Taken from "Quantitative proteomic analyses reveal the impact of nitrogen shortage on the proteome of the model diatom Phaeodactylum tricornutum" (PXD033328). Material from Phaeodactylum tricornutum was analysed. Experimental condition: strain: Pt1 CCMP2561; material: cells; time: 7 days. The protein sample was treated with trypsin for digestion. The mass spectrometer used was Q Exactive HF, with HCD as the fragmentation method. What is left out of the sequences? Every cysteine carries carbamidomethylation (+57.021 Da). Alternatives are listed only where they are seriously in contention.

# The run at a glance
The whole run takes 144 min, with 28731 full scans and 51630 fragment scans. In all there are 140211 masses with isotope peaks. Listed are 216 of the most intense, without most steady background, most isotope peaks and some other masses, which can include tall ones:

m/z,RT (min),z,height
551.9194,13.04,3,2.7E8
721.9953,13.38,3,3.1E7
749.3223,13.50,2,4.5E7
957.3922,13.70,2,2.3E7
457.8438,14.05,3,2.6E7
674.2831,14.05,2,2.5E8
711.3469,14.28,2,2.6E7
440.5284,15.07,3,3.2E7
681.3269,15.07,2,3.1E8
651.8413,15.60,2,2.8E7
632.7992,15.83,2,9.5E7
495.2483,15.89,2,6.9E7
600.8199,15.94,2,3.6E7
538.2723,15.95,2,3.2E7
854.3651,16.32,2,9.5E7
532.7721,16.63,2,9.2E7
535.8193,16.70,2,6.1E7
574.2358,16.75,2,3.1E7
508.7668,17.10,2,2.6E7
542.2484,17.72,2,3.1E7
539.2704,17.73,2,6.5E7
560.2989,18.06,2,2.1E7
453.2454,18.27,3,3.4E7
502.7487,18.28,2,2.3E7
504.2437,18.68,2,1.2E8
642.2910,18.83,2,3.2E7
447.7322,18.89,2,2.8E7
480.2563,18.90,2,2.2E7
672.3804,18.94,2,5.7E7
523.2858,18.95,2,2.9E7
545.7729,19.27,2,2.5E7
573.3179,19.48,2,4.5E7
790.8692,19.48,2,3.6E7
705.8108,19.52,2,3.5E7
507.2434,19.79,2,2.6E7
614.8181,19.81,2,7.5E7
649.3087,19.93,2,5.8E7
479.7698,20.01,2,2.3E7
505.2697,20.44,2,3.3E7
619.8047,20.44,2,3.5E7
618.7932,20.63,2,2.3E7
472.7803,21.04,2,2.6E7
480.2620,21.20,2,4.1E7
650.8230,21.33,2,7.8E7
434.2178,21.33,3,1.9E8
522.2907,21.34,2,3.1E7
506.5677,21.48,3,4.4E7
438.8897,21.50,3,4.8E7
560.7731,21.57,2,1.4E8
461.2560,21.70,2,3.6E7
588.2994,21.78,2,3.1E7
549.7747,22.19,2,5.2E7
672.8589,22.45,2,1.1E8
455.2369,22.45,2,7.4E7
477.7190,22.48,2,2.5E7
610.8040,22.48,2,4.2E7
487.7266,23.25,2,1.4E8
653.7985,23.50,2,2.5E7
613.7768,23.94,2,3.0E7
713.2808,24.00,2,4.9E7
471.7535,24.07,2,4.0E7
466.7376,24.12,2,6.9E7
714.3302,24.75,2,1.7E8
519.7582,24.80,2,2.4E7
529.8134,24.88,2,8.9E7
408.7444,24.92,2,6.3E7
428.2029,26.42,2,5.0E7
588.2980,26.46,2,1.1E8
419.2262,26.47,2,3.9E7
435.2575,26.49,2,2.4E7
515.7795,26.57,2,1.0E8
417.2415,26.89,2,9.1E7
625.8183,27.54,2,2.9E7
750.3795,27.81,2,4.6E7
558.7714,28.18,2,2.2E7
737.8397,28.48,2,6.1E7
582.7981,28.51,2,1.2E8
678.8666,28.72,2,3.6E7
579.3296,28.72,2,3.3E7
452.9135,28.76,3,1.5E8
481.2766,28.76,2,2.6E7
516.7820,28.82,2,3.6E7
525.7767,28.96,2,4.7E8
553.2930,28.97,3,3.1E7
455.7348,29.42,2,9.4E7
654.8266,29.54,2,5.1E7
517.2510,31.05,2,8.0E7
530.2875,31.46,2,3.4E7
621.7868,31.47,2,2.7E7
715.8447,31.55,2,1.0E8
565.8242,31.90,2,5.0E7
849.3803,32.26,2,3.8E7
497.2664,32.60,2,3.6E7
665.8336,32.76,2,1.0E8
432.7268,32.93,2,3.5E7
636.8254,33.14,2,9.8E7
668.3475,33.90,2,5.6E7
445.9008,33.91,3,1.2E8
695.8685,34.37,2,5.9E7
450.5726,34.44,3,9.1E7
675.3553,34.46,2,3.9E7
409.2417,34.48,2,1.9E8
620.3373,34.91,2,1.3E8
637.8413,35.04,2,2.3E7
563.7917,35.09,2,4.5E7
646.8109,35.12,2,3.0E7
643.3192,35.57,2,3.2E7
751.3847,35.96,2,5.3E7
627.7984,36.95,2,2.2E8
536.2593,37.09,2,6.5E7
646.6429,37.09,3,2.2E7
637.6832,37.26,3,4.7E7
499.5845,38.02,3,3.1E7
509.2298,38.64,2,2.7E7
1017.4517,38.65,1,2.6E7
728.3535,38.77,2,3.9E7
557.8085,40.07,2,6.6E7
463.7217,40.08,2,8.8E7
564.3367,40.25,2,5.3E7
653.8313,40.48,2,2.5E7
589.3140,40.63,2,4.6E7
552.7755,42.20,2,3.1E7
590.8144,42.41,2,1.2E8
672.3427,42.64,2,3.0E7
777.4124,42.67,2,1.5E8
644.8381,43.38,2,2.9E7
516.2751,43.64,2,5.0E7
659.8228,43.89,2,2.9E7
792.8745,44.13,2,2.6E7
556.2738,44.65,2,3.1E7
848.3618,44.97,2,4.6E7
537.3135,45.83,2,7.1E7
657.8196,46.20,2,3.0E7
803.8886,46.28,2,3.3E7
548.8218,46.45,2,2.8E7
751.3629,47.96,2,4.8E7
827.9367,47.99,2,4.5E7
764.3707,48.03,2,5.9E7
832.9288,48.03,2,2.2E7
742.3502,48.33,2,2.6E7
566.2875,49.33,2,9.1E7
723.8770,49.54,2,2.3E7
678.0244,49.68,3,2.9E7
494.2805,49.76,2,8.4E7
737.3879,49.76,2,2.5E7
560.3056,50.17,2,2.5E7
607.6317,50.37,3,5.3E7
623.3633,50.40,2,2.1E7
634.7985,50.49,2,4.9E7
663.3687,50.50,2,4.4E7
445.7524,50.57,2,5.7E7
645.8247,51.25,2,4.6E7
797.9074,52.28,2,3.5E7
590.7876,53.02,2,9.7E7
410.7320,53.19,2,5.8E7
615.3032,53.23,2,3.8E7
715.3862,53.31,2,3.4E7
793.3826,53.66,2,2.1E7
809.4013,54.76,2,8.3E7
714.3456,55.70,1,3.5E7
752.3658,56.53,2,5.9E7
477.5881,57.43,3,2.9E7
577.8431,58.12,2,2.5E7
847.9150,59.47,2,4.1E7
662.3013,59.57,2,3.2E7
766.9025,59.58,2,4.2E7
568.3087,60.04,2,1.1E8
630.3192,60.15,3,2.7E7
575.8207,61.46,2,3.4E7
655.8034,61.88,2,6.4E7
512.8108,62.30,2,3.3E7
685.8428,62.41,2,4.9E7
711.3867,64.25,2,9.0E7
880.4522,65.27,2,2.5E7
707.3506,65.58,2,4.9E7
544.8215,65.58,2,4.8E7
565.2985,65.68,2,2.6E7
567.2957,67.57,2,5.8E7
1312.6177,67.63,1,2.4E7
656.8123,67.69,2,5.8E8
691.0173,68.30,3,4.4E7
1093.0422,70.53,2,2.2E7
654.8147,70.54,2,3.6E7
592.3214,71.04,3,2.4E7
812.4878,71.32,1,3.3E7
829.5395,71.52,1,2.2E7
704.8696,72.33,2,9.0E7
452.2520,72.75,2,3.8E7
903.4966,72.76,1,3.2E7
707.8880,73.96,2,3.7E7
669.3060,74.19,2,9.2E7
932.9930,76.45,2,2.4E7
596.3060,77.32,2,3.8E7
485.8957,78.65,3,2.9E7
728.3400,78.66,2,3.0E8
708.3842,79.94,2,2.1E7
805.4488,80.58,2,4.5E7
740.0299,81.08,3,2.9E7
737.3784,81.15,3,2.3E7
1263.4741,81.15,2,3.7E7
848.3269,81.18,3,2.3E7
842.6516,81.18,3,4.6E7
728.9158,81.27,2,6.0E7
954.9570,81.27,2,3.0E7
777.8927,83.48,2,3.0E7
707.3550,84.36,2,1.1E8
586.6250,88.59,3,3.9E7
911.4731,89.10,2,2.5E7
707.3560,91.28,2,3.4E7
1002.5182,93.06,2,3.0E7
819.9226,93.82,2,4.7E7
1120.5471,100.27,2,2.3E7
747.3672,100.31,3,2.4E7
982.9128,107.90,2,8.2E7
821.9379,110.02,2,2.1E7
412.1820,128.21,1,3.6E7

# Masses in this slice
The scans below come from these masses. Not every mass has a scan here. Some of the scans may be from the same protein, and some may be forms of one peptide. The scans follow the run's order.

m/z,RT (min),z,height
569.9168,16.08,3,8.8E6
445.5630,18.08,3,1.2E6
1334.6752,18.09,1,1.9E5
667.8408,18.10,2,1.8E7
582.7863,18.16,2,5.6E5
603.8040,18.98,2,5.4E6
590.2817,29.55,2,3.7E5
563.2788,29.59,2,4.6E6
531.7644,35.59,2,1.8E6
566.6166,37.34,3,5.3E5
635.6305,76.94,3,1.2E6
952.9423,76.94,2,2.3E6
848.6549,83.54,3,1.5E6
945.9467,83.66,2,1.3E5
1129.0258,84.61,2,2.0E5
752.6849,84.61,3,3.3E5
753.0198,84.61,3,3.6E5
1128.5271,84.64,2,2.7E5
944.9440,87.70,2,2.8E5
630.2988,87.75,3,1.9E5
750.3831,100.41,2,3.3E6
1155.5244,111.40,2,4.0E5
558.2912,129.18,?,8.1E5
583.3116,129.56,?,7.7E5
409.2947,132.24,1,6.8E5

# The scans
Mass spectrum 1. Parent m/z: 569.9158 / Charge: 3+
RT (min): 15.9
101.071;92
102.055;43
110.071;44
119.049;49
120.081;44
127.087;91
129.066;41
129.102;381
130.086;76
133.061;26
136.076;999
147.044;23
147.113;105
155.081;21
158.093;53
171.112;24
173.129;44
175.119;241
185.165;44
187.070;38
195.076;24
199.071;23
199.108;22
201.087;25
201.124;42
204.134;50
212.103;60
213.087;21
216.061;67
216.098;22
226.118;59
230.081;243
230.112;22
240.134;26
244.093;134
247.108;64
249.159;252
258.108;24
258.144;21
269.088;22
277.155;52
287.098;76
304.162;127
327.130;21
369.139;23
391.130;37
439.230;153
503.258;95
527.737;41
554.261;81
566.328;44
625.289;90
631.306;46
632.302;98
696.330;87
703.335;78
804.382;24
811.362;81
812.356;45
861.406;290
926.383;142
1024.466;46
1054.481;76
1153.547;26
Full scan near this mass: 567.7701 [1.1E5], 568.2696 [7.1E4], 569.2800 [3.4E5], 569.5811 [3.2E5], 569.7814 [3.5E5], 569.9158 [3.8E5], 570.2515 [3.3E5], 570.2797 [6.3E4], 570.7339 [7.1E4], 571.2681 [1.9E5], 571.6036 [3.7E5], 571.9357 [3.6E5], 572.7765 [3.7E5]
Peaks accounted for:
| m/z | ion |
|---|---|
| 175.119 | y1 +R |
| 439.230 | y3 +TY |
| 554.261 | y4 +D |
| 625.289 | y5 +A |
| 696.330 | y6 +A |
| 811.362 | y7 +D |
| 926.383 | y8 +D |
| 1054.481 | y9 +K |
| 527.737 | y9²⁺ |
| 1153.547 | y10 +V |
| 158.093 | y1-NH3 |
| 632.302 | y11-H2O²⁺ |
| 247.108 | b2-CH4SO |
| 258.108 | int DAA |
| 391.130 | int M[Oxidation]DQ |
| 101.071 | imm(Q) |
| 136.076 | imm(Y) |
Best candidate: YM[Oxidation]DQVKDDAADTYR at M+1 [99%]
From: Aconitate hydratase B (PHATRDRAFT_26290, B7FUR4)

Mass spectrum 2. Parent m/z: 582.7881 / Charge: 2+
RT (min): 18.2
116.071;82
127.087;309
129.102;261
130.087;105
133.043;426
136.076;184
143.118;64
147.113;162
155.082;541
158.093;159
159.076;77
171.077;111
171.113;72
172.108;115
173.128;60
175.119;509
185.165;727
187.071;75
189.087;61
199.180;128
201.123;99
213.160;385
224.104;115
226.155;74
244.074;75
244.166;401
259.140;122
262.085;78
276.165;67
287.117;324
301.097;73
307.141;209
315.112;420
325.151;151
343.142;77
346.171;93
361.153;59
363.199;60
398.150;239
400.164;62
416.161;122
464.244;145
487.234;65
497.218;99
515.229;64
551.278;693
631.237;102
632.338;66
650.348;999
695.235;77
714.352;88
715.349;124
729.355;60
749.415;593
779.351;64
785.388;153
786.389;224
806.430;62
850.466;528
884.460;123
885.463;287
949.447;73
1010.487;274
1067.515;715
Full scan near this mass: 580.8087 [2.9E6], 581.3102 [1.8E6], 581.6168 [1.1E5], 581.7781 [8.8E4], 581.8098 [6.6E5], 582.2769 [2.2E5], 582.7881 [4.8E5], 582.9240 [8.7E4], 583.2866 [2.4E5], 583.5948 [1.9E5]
Peaks accounted for:
| m/z | ion |
|---|---|
| 175.119 | y1 +R |
| 276.165 | y2 +T |
| 363.199 | y3 +S |
| 464.244 | y4 +T |
| 551.278 | y5 +S |
| 650.348 | y6 +V |
| 749.415 | y7 +V |
| 850.466 | y8 +T |
| 1010.487 | y9 +C |
| 1067.515 | y10 +G |
| 155.082 | b2 +PG |
| 315.112 | b3 +C |
| 416.161 | b4 +T |
| 515.229 | b5 +V |
| 158.093 | y1-NH3 |
| 259.140 | y2-NH3 |
| 346.171 | y3-NH3 |
| 632.338 | y6-H2O |
| 398.150 | b4-H2O |
| 497.218 | b5-H2O |
| 127.087 | a2 |
| 287.117 | a3 |
| 487.234 | a5 |
| 171.077 | int ST-H2O |
| 173.128 | int TV-CO |
| 189.087 | int ST |
| 201.123 | int TV |
| 244.074 | int CT-H2O |
| 262.085 | int CT |
| 343.142 | int CTV-H2O |
| 361.153 | int CTV |
| 133.043 | imm(C(cam)) |
Best candidate: PGCTVVSTSTR [99%]
From: Aconitate hydratase B (PHATRDRAFT_26290, B7FUR4)

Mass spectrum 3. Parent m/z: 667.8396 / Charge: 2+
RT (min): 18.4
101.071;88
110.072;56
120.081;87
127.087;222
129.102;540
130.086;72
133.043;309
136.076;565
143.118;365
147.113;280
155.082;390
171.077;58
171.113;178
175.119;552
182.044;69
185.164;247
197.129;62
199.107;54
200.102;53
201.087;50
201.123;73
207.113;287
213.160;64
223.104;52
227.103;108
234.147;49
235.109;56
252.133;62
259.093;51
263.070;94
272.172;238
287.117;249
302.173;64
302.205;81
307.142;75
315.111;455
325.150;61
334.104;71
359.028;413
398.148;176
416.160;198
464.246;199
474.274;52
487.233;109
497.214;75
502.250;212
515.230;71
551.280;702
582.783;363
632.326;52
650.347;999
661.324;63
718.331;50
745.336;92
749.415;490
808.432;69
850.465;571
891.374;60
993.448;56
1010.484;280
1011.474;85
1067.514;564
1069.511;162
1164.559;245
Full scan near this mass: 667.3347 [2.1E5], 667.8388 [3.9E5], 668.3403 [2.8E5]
Compared with scan 2, this peptide measures about 170.10 Da heavier. The peaks in common include scan 2's y1, y4, y5, y6, y7, y8, y9 and y10.
Peaks accounted for:
| m/z | ion |
|---|---|
| 175.119 | y1 +R |
| 464.246 | y4 +TST |
| 551.280 | y5 +S |
| 650.347 | y6 +V |
| 749.415 | y7 +V |
| 850.465 | y8 +T |
| 1010.484 | y9 +C |
| 1067.514 | y10 +G |
| 1164.559 | y11 +P |
| 582.783 | y11²⁺ |
| 171.113 | b2 +VA |
| 143.118 | a2 |
| 127.087 | int PG-CO |
| 155.082 | int PG |
| 201.123 | int TV |
| 315.111 | int PGC |
| 416.160 | int PGCT |
| 515.230 | int PGCTV |
| 133.043 | imm(C(cam)) |
Best candidate: VAPGCTVVSTSTR [99%]
From: Aconitate hydratase B (PHATRDRAFT_26290, B7FUR4)

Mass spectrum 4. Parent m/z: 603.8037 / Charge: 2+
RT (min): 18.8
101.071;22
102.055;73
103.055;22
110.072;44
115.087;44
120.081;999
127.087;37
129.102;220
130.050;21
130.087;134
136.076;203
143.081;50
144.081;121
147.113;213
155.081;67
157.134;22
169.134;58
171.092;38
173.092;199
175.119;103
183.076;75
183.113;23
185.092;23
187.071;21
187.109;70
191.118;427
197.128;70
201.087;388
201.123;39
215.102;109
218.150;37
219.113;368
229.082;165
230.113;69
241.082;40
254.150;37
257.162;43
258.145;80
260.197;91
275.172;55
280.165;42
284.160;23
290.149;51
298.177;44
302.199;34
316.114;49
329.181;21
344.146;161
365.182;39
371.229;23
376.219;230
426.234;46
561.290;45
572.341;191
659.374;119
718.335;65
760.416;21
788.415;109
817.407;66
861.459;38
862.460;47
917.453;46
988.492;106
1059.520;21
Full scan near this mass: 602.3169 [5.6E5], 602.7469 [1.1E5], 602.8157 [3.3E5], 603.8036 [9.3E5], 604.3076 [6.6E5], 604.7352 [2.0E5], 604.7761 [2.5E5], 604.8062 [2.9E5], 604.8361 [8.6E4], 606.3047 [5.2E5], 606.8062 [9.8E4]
Peaks accounted for:
| m/z | ion |
|---|---|
| 147.113 | y1 +K |
| 275.172 | y2 +Q |
| 376.219 | y3 +T |
| 572.341 | y5 +PV |
| 659.374 | y6 +S |
| 788.415 | y7 +E |
| 917.453 | y8 +E |
| 988.492 | y9 +A |
| 1059.520 | y10 +A |
| 219.113 | b2 +FA |
| 290.149 | b3 +A |
| 129.102 | y1-H2O |
| 130.087 | y1-NH3 |
| 257.162 | y2-H2O |
| 258.145 | y2-NH3 |
| 191.118 | a2 |
| 115.087 | int AA-CO |
| 143.081 | int AA |
| 169.134 | int PV-CO |
| 173.092 | int AE-CO |
| 183.076 | int AE-H2O |
| 183.113 | int VT-H2O |
| 185.092 | int SP |
| 197.128 | int PV |
| 201.087 | int AE |
| 201.123 | int VT |
| 230.113 | int TQ |
| 280.165 | int PVT-H2O |
| 284.160 | int SPV |
| 298.177 | int PVT |
| 329.181 | int VTQ |
| 426.234 | int PVTQ |
| 101.071 | imm(Q) |
| 102.055 | imm(E) |
| 120.081 | imm(F) |
Best candidate: FAAEESPVTQK [99%]
From: Uncharacterized protein (PTTT1_LOCUS50242, A0A8J9SHP5)

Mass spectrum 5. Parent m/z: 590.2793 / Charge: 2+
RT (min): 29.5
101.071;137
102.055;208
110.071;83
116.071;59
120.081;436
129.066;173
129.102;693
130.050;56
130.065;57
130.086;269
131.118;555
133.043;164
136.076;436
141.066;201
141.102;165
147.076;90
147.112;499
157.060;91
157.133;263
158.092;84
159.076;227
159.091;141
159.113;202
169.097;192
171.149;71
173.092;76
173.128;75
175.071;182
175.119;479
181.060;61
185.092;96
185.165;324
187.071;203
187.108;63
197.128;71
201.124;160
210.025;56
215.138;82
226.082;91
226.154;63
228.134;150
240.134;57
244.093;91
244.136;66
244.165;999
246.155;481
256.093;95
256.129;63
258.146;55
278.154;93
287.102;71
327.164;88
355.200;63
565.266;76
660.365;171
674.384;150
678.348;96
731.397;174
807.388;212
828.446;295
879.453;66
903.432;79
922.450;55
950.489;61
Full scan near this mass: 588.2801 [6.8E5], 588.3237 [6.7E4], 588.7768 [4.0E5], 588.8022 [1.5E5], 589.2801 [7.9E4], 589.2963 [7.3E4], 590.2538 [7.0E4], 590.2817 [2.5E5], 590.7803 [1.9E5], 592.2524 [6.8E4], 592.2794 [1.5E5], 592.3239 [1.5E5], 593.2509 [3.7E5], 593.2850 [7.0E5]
Peaks accounted for:
| m/z | ion |
|---|---|
| 147.112 | y1 +K |
| 278.154 | y2 +M |
| 565.266 | y5 +SAE |
| 678.348 | y6 +I |
| 807.388 | y7 +E |
| 187.071 | b2 +AD |
| 129.102 | y1-H2O |
| 130.086 | y1-NH3 |
| 256.093 | b3-H2O |
| 159.076 | a2 |
| 102.055 | imm(E) |
Best candidate: ADSVEISAEMK [99%]
From: Aconitate hydratase B (PHATRDRAFT_26290, B7FUR4)

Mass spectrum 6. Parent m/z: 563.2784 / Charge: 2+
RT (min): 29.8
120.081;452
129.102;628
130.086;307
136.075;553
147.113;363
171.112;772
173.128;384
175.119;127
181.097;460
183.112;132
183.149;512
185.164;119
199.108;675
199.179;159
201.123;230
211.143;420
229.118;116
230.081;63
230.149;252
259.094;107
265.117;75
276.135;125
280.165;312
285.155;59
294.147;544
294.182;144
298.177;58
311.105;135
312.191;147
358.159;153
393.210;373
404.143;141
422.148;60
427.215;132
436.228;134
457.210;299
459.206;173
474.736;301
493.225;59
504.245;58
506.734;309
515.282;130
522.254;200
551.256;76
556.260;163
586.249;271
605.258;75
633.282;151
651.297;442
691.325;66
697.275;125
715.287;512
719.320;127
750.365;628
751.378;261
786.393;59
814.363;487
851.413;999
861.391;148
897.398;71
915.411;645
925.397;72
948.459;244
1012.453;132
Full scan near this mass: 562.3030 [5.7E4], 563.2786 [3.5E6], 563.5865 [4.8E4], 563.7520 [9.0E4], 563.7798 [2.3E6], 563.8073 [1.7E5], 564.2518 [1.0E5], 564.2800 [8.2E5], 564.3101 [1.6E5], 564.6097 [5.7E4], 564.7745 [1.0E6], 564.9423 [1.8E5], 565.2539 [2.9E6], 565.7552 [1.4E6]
Peaks accounted for:
| m/z | ion |
|---|---|
| 147.113 | y1 +K |
| 294.147 | y2 +M[Oxidation] |
| 457.210 | y3 +Y |
| 586.249 | y4 +E |
| 715.287 | y5 +E |
| 814.363 | y6 +V |
| 915.411 | y7 +T |
| 1012.453 | y8 +P |
| 506.734 | y8²⁺ |
| 211.143 | b2 +LP |
| 312.191 | b3 +T |
| 129.102 | y1-H2O |
| 130.086 | y1-NH3 |
| 230.149 | y2-CH4SO |
| 276.135 | y2-H2O |
| 393.210 | y3-CH4SO |
| 522.254 | y4-CH4SO |
| 651.297 | y5-CH4SO |
| 750.365 | y6-CH4SO |
| 851.413 | y7-CH4SO |
| 897.398 | y7-H2O |
| 948.459 | y8-CH4SO |
| 474.736 | y8-CH4SO²⁺ |
| 294.182 | b3-H2O |
| 183.149 | a2 |
| 280.165 | int PTV-H2O |
| 298.177 | int PTV |
| 358.159 | int VEE |
| 427.215 | int PTVE |
| 459.206 | int TVEE |
| 556.260 | int PTVEE |
| 719.320 | int PTVEEY |
| 136.075 | imm(Y) |
Best candidate: LPTVEEYM[Oxidation]K [99%]
From: Aconitate hydratase B (PHATRDRAFT_26290, B7FUR4)

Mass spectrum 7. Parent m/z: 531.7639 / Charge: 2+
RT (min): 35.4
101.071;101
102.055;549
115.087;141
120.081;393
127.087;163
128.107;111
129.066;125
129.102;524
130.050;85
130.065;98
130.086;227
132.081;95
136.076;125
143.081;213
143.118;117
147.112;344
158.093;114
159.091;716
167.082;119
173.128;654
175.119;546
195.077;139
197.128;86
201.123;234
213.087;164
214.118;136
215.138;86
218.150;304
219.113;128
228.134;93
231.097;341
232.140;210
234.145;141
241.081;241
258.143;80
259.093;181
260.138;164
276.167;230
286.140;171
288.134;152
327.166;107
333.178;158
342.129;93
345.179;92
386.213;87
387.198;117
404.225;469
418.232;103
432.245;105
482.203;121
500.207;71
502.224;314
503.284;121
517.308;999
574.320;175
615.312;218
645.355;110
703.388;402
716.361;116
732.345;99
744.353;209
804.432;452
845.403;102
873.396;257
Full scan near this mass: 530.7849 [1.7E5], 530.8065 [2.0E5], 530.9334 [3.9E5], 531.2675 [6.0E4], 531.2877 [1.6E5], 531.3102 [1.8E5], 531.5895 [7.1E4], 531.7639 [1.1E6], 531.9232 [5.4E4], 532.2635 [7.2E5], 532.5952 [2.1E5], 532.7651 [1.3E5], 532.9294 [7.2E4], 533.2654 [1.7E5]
Peaks accounted for:
| m/z | ion |
|---|---|
| 175.119 | y1 +R |
| 276.167 | y2 +T |
| 404.225 | y3 +Q |
| 517.308 | y4 +L |
| 703.388 | y5 +W |
| 804.432 | y6 +T |
| 259.093 | b2 +EE |
| 158.093 | y1-NH3 |
| 386.213 | y3-H2O |
| 387.198 | y3-NH3 |
| 241.081 | b2-H2O |
| 342.129 | b3-H2O |
| 102.055 | a1 |
| 231.097 | a2 |
| 101.071 | imm(Q) |
| 159.091 | imm(W) |
Best candidate: EETWLQTR [99%]
From: Uncharacterized protein (PTTT1_LOCUS50242, A0A8J9SHP5)

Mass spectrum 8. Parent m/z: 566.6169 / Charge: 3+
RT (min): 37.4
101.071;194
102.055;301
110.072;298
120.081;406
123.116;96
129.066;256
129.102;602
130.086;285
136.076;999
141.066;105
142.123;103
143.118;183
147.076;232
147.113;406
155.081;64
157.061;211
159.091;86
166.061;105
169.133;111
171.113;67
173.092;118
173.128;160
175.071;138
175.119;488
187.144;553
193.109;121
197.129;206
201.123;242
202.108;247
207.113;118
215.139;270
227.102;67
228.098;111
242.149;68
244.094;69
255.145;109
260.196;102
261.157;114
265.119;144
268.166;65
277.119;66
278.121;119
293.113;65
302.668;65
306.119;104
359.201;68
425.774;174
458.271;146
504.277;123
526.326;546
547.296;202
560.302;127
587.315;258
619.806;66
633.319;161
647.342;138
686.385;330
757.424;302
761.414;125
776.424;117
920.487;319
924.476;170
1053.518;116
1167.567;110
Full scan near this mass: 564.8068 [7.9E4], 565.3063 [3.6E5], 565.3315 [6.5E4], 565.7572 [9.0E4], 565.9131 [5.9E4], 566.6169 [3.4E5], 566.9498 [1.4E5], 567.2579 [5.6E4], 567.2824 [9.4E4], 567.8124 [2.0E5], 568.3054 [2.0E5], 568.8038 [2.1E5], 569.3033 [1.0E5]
Peaks accounted for:
| m/z | ion |
|---|---|
| 175.119 | y1 +R |
| 504.277 | y4 +ELS |
| 633.319 | y5 +E |
| 761.414 | y6 +K |
| 924.476 | y7 +Y |
| 1053.518 | y8 +E |
| 1167.567 | y9 +N |
| 619.806 | y10²⁺ +A |
| 175.071 | b2 +SS |
| 157.061 | b2-H2O |
| 228.098 | b3-H2O |
| 147.076 | a2 |
| 102.055 | imm(E) |
| 136.076 | imm(Y) |
Best candidate: SSATLANEYKEELSR [99%]
From: Uncharacterized protein (PTTT1_LOCUS39550, A0A8J9T9Z1)

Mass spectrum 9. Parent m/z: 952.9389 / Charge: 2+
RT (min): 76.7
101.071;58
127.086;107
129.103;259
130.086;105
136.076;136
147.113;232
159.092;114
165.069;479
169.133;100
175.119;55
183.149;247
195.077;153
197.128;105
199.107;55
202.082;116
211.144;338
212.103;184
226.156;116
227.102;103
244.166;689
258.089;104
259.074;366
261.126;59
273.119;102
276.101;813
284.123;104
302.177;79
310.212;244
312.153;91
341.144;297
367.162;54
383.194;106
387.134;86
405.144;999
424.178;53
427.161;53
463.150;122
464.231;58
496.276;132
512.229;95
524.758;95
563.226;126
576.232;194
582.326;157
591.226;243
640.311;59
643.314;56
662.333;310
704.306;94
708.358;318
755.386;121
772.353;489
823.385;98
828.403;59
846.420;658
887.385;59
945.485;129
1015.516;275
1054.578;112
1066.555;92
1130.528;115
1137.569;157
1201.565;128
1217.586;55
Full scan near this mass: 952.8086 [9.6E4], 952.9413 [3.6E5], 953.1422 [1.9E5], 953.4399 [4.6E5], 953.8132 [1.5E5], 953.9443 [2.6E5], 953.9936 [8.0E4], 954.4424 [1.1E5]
Peaks accounted for:
| m/z | ion |
|---|---|
| 147.113 | y1 +K |
| 244.166 | y2 +P |
| 1015.516 | y9 |
| 276.101 | b2 +M[Oxidation]Q |
| 405.144 | b3 +E |
| 591.226 | b4 +W |
| 704.306 | b5 +L |
| 129.103 | y1-H2O |
| 130.086 | y1-NH3 |
| 226.156 | y2-H2O |
| 212.103 | b2-CH4SO |
| 258.089 | b2-H2O |
| 259.074 | b2-NH3 |
| 341.144 | b3-CH4SO |
| 387.134 | b3-H2O |
| 640.311 | b5-CH4SO |
| 563.226 | a4 |
| 284.123 | int ADP |
| 310.212 | int PVL |
| 312.153 | int DPV |
| 383.194 | int ADPV |
| 463.150 | int M[Oxidation]EAD |
| 101.071 | imm(Q) |
| 159.092 | imm(W) |
Best candidate: M[Oxidation]QEWLADPVLM[Oxidation]EADPK [99%]
From: Aconitate hydratase B (PHATRDRAFT_26290, B7FUR4)
Probable second peptide in the scan: ETPEGGTGSLSNSIPLVSNAVPSPTSETK [z=3] - y4 464.231, y6 662.333, y8 846.420, y9 945.485

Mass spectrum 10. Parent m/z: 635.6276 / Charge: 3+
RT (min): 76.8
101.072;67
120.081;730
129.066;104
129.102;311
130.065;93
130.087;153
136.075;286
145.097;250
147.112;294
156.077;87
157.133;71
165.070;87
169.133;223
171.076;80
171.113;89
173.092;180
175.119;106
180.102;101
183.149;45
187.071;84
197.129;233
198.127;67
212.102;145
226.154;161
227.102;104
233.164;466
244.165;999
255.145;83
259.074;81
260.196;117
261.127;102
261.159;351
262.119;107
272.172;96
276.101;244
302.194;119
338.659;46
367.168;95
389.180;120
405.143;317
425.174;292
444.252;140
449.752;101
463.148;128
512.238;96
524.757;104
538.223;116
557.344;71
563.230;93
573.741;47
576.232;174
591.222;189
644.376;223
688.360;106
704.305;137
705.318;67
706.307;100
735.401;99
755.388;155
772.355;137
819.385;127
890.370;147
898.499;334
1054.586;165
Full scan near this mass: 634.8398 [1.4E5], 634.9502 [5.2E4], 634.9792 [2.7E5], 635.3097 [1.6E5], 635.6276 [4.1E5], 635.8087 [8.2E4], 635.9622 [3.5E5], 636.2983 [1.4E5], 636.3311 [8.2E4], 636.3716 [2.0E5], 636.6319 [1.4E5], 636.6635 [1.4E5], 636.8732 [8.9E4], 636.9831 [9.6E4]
The same neutral mass as scan 9, in a different charge state and at about the same time. Shared peaks include scan 9's b2, b3, b4, b5, y1 and y2.
Peaks accounted for:
| m/z | ion |
|---|---|
| 147.112 | y1 +K |
| 244.165 | y2 +P |
| 180.102 | y3²⁺ +D |
| 706.307 | y6 +M[Oxidation]EA |
| 819.385 | y7 +L |
| 276.101 | b2 +M[Oxidation]Q |
| 405.143 | b3 +E |
| 591.222 | b4 +W |
| 704.305 | b5 +L |
| 890.370 | b7 +AD |
| 129.102 | y1-H2O |
| 130.087 | y1-NH3 |
| 226.154 | y2-H2O |
| 755.388 | y7-CH4SO |
| 212.102 | b2-CH4SO |
| 259.074 | b2-NH3 |
| 563.230 | a4 |
| 463.148 | int M[Oxidation]EAD |
| 101.072 | imm(Q) |
Best candidate: M[Oxidation]QEWLADPVLM[Oxidation]EADPK [99%]
From: Aconitate hydratase B (PHATRDRAFT_26290, B7FUR4)

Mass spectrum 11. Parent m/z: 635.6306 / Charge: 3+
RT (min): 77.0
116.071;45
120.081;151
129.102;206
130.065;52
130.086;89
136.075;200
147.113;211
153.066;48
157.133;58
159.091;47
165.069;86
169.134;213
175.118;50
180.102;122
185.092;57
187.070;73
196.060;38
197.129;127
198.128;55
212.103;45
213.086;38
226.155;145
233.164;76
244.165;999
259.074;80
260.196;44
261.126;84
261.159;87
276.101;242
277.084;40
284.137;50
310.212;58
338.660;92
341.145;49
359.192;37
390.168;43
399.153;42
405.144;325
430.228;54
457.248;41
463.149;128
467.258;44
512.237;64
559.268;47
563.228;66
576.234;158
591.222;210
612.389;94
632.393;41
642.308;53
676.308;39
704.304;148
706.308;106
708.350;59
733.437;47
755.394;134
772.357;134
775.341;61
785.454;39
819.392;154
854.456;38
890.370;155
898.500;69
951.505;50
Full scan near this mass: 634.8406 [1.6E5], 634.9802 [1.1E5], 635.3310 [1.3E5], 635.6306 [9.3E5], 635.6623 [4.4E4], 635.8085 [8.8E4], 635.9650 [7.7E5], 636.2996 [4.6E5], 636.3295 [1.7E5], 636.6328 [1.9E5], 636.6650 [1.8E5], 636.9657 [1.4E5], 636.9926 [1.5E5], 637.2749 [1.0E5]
The same neutral mass as scan 9, at another charge and at about the same time. Shared peaks include scan 9's b2, b3, b4, b5, y1 and y2.
Peaks accounted for:
| m/z | ion |
|---|---|
| 147.113 | y1 +K |
| 244.165 | y2 +P |
| 359.192 | y3 +D |
| 180.102 | y3²⁺ |
| 430.228 | y4 +A |
| 559.268 | y5 +E |
| 706.308 | y6 +M[Oxidation] |
| 819.392 | y7 +L |
| 276.101 | b2 +M[Oxidation]Q |
| 405.144 | b3 +E |
| 591.222 | b4 +W |
| 704.304 | b5 +L |
| 775.341 | b6 +A |
| 890.370 | b7 +D |
| 129.102 | y1-H2O |
| 130.086 | y1-NH3 |
| 226.155 | y2-H2O |
| 642.308 | y6-CH4SO |
| 755.394 | y7-CH4SO |
| 854.456 | y8-CH4SO |
| 212.103 | b2-CH4SO |
| 259.074 | b2-NH3 |
| 341.145 | b3-CH4SO |
| 563.228 | a4 |
| 676.308 | a5 |
| 169.134 | int PV-CO |
| 185.092 | int DP-CO |
| 187.070 | int AD |
| 197.129 | int PV |
| 213.086 | int DP |
| 261.126 | int LM[Oxidation] |
| 277.084 | int M[Oxidation]E |
| 310.212 | int PVL |
| 390.168 | int LM[Oxidation]E |
| 457.248 | int PVLM[Oxidation] |
| 463.149 | int M[Oxidation]EAD |
| 159.091 | imm(W) |
Best candidate: M[Oxidation]QEWLADPVLM[Oxidation]EADPK [99%]
From: Aconitate hydratase B (PHATRDRAFT_26290, B7FUR4)

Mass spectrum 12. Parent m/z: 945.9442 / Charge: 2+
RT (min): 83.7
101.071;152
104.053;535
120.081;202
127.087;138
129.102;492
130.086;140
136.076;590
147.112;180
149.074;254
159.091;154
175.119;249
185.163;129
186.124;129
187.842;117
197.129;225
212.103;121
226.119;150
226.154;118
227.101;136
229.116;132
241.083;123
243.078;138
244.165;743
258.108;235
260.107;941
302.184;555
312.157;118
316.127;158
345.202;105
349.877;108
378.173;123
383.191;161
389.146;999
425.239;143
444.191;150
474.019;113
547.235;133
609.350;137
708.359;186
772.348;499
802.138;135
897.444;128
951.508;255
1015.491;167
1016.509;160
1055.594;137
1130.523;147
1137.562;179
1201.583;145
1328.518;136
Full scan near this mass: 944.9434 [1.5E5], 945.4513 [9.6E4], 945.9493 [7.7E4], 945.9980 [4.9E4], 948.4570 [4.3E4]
Peaks accounted for:
| m/z | ion |
|---|---|
| 147.112 | y1 +K |
| 244.165 | y2 +P |
| 1130.523 | y10 |
| 1201.583 | y11 +A |
| 260.107 | b2 +MQ |
| 389.146 | b3 +E |
| 129.102 | y1-H2O |
| 130.086 | y1-NH3 |
| 226.154 | y2-H2O |
| 951.508 | y9-CH4SO |
| 243.078 | b2-NH3 |
| 312.157 | int DPV |
| 383.191 | int ADPV |
| 425.239 | int DPVL |
| 101.071 | imm(Q) |
| 104.053 | imm(M) |
| 159.091 | imm(W) |
Best candidate: MQEWLADPVLM[Oxidation]EADPK at M+2 [80%]
From: Aconitate hydratase B (PHATRDRAFT_26290, B7FUR4), if the peptide is right

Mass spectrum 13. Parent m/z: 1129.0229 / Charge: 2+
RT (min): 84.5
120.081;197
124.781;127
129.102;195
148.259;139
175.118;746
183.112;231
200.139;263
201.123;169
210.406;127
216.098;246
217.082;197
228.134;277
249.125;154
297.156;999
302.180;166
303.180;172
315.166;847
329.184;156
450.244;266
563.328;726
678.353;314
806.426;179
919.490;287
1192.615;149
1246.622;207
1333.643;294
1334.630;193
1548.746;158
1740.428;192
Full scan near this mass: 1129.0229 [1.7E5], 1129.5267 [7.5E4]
Peaks accounted for:
| m/z | ion |
|---|---|
| 175.118 | y1 +R |
| 303.180 | y2 +Q |
| 450.244 | y3 +F |
| 563.328 | y4 +L |
| 678.353 | y5 +D |
| 919.490 | y7 +LQ |
| 201.123 | b2 +VT |
| 315.166 | b3 +N |
| 183.112 | b2-H2O |
| 297.156 | b3-H2O |
| 200.139 | int NL-CO |
| 216.098 | int TN |
| 217.082 | int SE |
| 228.134 | int NL |
| 120.081 | imm(F) |
Best candidate: VTNLSENTSEM[Oxidation]DLQDLFQR at M+1 [80%] or VTNLSEN[Deamidated]TSEM[Oxidation]DLQDLFQR [15%]
Either deamidation, or the instrument picked a heavier isotope.
From: RRM domain-containing protein (PTTT1_LOCUS16430, A0A8J9S4H4)

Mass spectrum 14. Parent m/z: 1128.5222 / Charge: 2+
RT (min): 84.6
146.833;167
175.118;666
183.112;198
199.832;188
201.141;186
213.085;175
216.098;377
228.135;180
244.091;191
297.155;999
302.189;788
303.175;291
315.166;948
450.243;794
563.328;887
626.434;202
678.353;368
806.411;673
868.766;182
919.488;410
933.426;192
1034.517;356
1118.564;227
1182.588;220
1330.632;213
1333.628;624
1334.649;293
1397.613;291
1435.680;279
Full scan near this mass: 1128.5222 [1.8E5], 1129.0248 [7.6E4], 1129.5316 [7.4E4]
Peaks accounted for:
| m/z | ion |
|---|---|
| 175.118 | y1 +R |
| 303.175 | y2 +Q |
| 450.243 | y3 +F |
| 563.328 | y4 +L |
| 678.353 | y5 +D |
| 806.411 | y6 +Q |
| 919.488 | y7 +L |
| 1034.517 | y8 +D |
| 1397.613 | y11 +SEM[Oxidation] |
| 315.166 | b3 +VTN |
| 1333.628 | y11-CH4SO |
| 183.112 | b2-H2O |
| 297.155 | b3-H2O |
| 216.098 | int TN |
| 228.135 | int NL |
| 244.091 | int EN |
Best candidate: VTNLSENTSEM[Oxidation]DLQDLFQR [99%]
From: RRM domain-containing protein (PTTT1_LOCUS16430, A0A8J9S4H4)

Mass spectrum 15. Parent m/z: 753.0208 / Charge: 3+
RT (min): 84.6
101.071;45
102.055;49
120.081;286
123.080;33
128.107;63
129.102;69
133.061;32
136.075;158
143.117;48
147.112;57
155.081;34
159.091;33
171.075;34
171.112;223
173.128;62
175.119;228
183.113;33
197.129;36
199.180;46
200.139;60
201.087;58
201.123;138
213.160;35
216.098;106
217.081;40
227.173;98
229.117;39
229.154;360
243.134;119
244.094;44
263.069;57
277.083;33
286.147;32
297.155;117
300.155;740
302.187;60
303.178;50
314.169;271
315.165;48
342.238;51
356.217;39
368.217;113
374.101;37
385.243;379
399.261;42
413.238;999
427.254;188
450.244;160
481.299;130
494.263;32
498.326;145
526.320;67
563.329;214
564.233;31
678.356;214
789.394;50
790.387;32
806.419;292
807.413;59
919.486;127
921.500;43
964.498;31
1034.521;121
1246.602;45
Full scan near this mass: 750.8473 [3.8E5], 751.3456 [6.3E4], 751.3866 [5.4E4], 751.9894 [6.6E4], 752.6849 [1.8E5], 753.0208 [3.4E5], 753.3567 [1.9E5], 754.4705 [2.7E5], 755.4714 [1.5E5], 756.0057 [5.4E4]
Peaks accounted for:
| m/z | ion |
|---|---|
| 175.119 | y1 +R |
| 303.178 | y2 +Q |
| 450.244 | y3 +F |
| 563.329 | y4 +L |
| 678.356 | y5 +D |
| 806.419 | y6 +Q |
| 919.486 | y7 +L |
| 1034.521 | y8 +D |
| 201.123 | b2 +VT |
| 315.165 | b3 +N |
| 286.147 | y2-NH3 |
| 789.394 | y6-NH3 |
| 1246.602 | y10-CH4SO |
| 183.113 | b2-H2O |
| 297.155 | b3-H2O |
| 173.128 | a2 |
| 101.071 | imm(Q) |
| 102.055 | imm(E) |
| 120.081 | imm(F) |
Best candidate: VTNLSENTSEM[Oxidation]DLQDLFQR at M+1 [98%]
From: RRM domain-containing protein (PTTT1_LOCUS16430, A0A8J9S4H4)

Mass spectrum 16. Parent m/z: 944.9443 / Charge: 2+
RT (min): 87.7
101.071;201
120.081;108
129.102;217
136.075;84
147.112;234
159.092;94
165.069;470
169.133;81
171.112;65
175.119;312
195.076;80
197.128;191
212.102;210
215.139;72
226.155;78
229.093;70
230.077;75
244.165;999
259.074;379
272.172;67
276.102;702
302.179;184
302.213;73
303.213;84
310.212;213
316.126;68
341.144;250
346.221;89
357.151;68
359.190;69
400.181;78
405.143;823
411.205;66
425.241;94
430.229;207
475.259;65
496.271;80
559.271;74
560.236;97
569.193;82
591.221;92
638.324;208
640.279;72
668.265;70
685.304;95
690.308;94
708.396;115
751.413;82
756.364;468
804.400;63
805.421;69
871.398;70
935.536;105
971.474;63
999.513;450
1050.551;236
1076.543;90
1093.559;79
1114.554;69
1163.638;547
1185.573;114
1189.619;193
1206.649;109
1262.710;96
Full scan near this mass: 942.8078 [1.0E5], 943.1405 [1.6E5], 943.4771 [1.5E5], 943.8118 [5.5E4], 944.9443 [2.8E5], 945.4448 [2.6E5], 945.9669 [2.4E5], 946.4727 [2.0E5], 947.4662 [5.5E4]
Compared with scan 10, the neutral mass is about 15.99 Da lighter. The peaks in common include that scan's b2, b3, b4, y1 and y2. Shifted by that mass: that scan's y6 to 690.308.
Peaks accounted for:
| m/z | ion |
|---|---|
| 147.112 | y1 +K |
| 244.165 | y2 +P |
| 359.190 | y3 +D |
| 430.229 | y4 +A |
| 559.271 | y5 +E |
| 690.308 | y6 +M |
| 999.513 | y9 +PVL |
| 1114.554 | y10 +D |
| 1185.573 | y11 +A |
| 276.102 | b2 +M[Oxidation]Q |
| 405.143 | b3 +E |
| 591.221 | b4 +W |
| 129.102 | y1-H2O |
| 226.155 | y2-H2O |
| 212.102 | b2-CH4SO |
| 259.074 | b2-NH3 |
| 341.144 | b3-CH4SO |
| 310.212 | int PVL |
| 425.241 | int DPVL |
| 101.071 | imm(Q) |
| 159.092 | imm(W) |
Best candidate: M[Oxidation]QEWLADPVLMEADPK [99%]
From: Aconitate hydratase B (PHATRDRAFT_26290, B7FUR4)

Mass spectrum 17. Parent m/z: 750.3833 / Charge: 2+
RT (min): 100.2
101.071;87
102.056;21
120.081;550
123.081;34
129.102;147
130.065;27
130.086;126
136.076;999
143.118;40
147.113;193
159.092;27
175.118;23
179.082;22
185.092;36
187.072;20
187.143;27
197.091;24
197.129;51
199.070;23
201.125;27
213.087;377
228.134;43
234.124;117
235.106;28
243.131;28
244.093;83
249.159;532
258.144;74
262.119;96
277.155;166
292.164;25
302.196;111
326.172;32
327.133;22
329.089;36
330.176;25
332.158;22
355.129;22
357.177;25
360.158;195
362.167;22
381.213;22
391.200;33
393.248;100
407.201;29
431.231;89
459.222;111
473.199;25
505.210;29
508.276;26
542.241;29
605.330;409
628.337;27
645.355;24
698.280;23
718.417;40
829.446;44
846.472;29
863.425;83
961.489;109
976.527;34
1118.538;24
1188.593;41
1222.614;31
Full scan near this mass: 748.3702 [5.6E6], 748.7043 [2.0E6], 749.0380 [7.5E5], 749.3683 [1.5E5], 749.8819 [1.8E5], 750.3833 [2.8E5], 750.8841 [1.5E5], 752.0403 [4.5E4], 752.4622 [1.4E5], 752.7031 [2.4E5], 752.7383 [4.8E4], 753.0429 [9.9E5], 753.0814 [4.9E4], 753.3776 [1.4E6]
Peaks accounted for:
| m/z | ion |
|---|---|
| 147.113 | y1 +K |
| 393.248 | y3 +FV |
| 508.276 | y4 +D |
| 605.330 | y5 +P |
| 718.417 | y6 +L |
| 846.472 | y7 +Q |
| 961.489 | y8 +D |
| 1222.614 | y10 +NF |
| 277.155 | b2 +YL |
| 391.200 | b3 +N |
| 129.102 | y1-H2O |
| 130.086 | y1-NH3 |
| 829.446 | y7-NH3 |
| 249.159 | a2 |
| 185.092 | int PD-CO |
| 213.087 | int PD |
| 228.134 | int LN |
| 234.124 | int NF-CO |
| 244.093 | int DQ |
| 262.119 | int NF |
| 326.172 | int LPD |
| 357.177 | int DQL |
| 360.158 | int PDF |
| 459.222 | int PDFV |
| 101.071 | imm(Q) |
| 120.081 | imm(F) |
| 136.076 | imm(Y) |
Best candidate: YLNFDQLPDFVK at M+1 [99%]
From: Aconitate hydratase B (PHATRDRAFT_26290, B7FUR4)

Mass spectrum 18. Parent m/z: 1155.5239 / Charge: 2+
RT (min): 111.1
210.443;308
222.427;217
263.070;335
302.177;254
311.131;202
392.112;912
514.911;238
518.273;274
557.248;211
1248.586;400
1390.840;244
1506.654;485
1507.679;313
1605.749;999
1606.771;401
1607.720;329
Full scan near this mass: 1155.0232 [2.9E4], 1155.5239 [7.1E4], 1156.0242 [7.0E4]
Peaks accounted for:
| m/z | ion |
|---|---|
| 518.273 | y6 |
| 1248.586 | y12 |
| 1605.749 | y15 +VEE |
| 263.070 | b2 +M[Oxidation]D |
| 392.112 | b3 +E |
Best candidate: M[Oxidation]DEAQLVEEGYYSIFGSAGAR at M+1 [90%]
From: Aconitate hydratase B (PHATRDRAFT_26290, B7FUR4)

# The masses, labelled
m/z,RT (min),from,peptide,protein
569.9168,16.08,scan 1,YM[Oxidation]DQVKDDAADTYR at M+1,Aconitate hydratase B (B7FUR4)
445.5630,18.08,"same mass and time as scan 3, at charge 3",VAPGCTVVSTSTR,Aconitate hydratase B (B7FUR4)
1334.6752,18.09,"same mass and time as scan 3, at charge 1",VAPGCTVVSTSTR,Aconitate hydratase B (B7FUR4)
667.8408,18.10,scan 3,VAPGCTVVSTSTR,Aconitate hydratase B (B7FUR4)
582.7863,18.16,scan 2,PGCTVVSTSTR,Aconitate hydratase B (B7FUR4)
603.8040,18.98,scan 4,FAAEESPVTQK,Uncharacterized protein (A0A8J9SHP5)
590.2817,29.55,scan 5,ADSVEISAEMK,Aconitate hydratase B (B7FUR4)
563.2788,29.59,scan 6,LPTVEEYM[Oxidation]K,Aconitate hydratase B (B7FUR4)
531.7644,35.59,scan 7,EETWLQTR,Uncharacterized protein (A0A8J9SHP5)
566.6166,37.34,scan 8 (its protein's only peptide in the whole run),SSATLANEYKEELSR,Uncharacterized protein (A0A8J9T9Z1) (rests on one peptide)
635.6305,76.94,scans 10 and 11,M[Oxidation]QEWLADPVLM[Oxidation]EADPK,Aconitate hydratase B (B7FUR4)
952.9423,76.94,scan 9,M[Oxidation]QEWLADPVLM[Oxidation]EADPK,Aconitate hydratase B (B7FUR4)
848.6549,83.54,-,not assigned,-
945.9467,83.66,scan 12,MQEWLADPVLM[Oxidation]EADPK at M+2 (uncertain),"Aconitate hydratase B (B7FUR4), if the peptide is right"
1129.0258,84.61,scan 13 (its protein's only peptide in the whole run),VTNLSENTSEM[Oxidation]DLQDLFQR at M+1 (uncertain),RRM domain-containing protein (A0A8J9S4H4) (rests on one peptide)
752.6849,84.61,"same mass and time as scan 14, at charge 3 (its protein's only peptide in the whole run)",VTNLSENTSEM[Oxidation]DLQDLFQR,RRM domain-containing protein (A0A8J9S4H4) (rests on one peptide)
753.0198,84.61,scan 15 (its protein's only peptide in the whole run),VTNLSENTSEM[Oxidation]DLQDLFQR at M+1,RRM domain-containing protein (A0A8J9S4H4) (rests on one peptide)
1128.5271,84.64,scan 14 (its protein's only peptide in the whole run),VTNLSENTSEM[Oxidation]DLQDLFQR,RRM domain-containing protein (A0A8J9S4H4) (rests on one peptide)
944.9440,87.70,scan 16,M[Oxidation]QEWLADPVLMEADPK,Aconitate hydratase B (B7FUR4)
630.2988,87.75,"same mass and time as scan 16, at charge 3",M[Oxidation]QEWLADPVLMEADPK,Aconitate hydratase B (B7FUR4)
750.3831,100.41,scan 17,YLNFDQLPDFVK at M+1,Aconitate hydratase B (B7FUR4)
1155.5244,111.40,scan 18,M[Oxidation]DEAQLVEEGYYSIFGSAGAR at M+1,Aconitate hydratase B (B7FUR4)
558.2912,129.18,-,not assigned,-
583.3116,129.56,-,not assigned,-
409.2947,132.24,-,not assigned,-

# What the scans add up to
- Scans 1, 2, 3, 5, 6, 9, 10, 11, 16, 17 and 18: 8 peptides of Aconitate hydratase B (PHATRDRAFT_26290, B7FUR4). These scans cover residues 761-776, 856-876, 892-904, 933-967 and 969-979 of its 989 residues. Scan 12 may belong here too.
- Scans 4 and 7: 2 peptides of Uncharacterized protein (PTTT1_LOCUS50242, A0A8J9SHP5). These scans cover residues 5-15 and 115-122 of its 151 residues.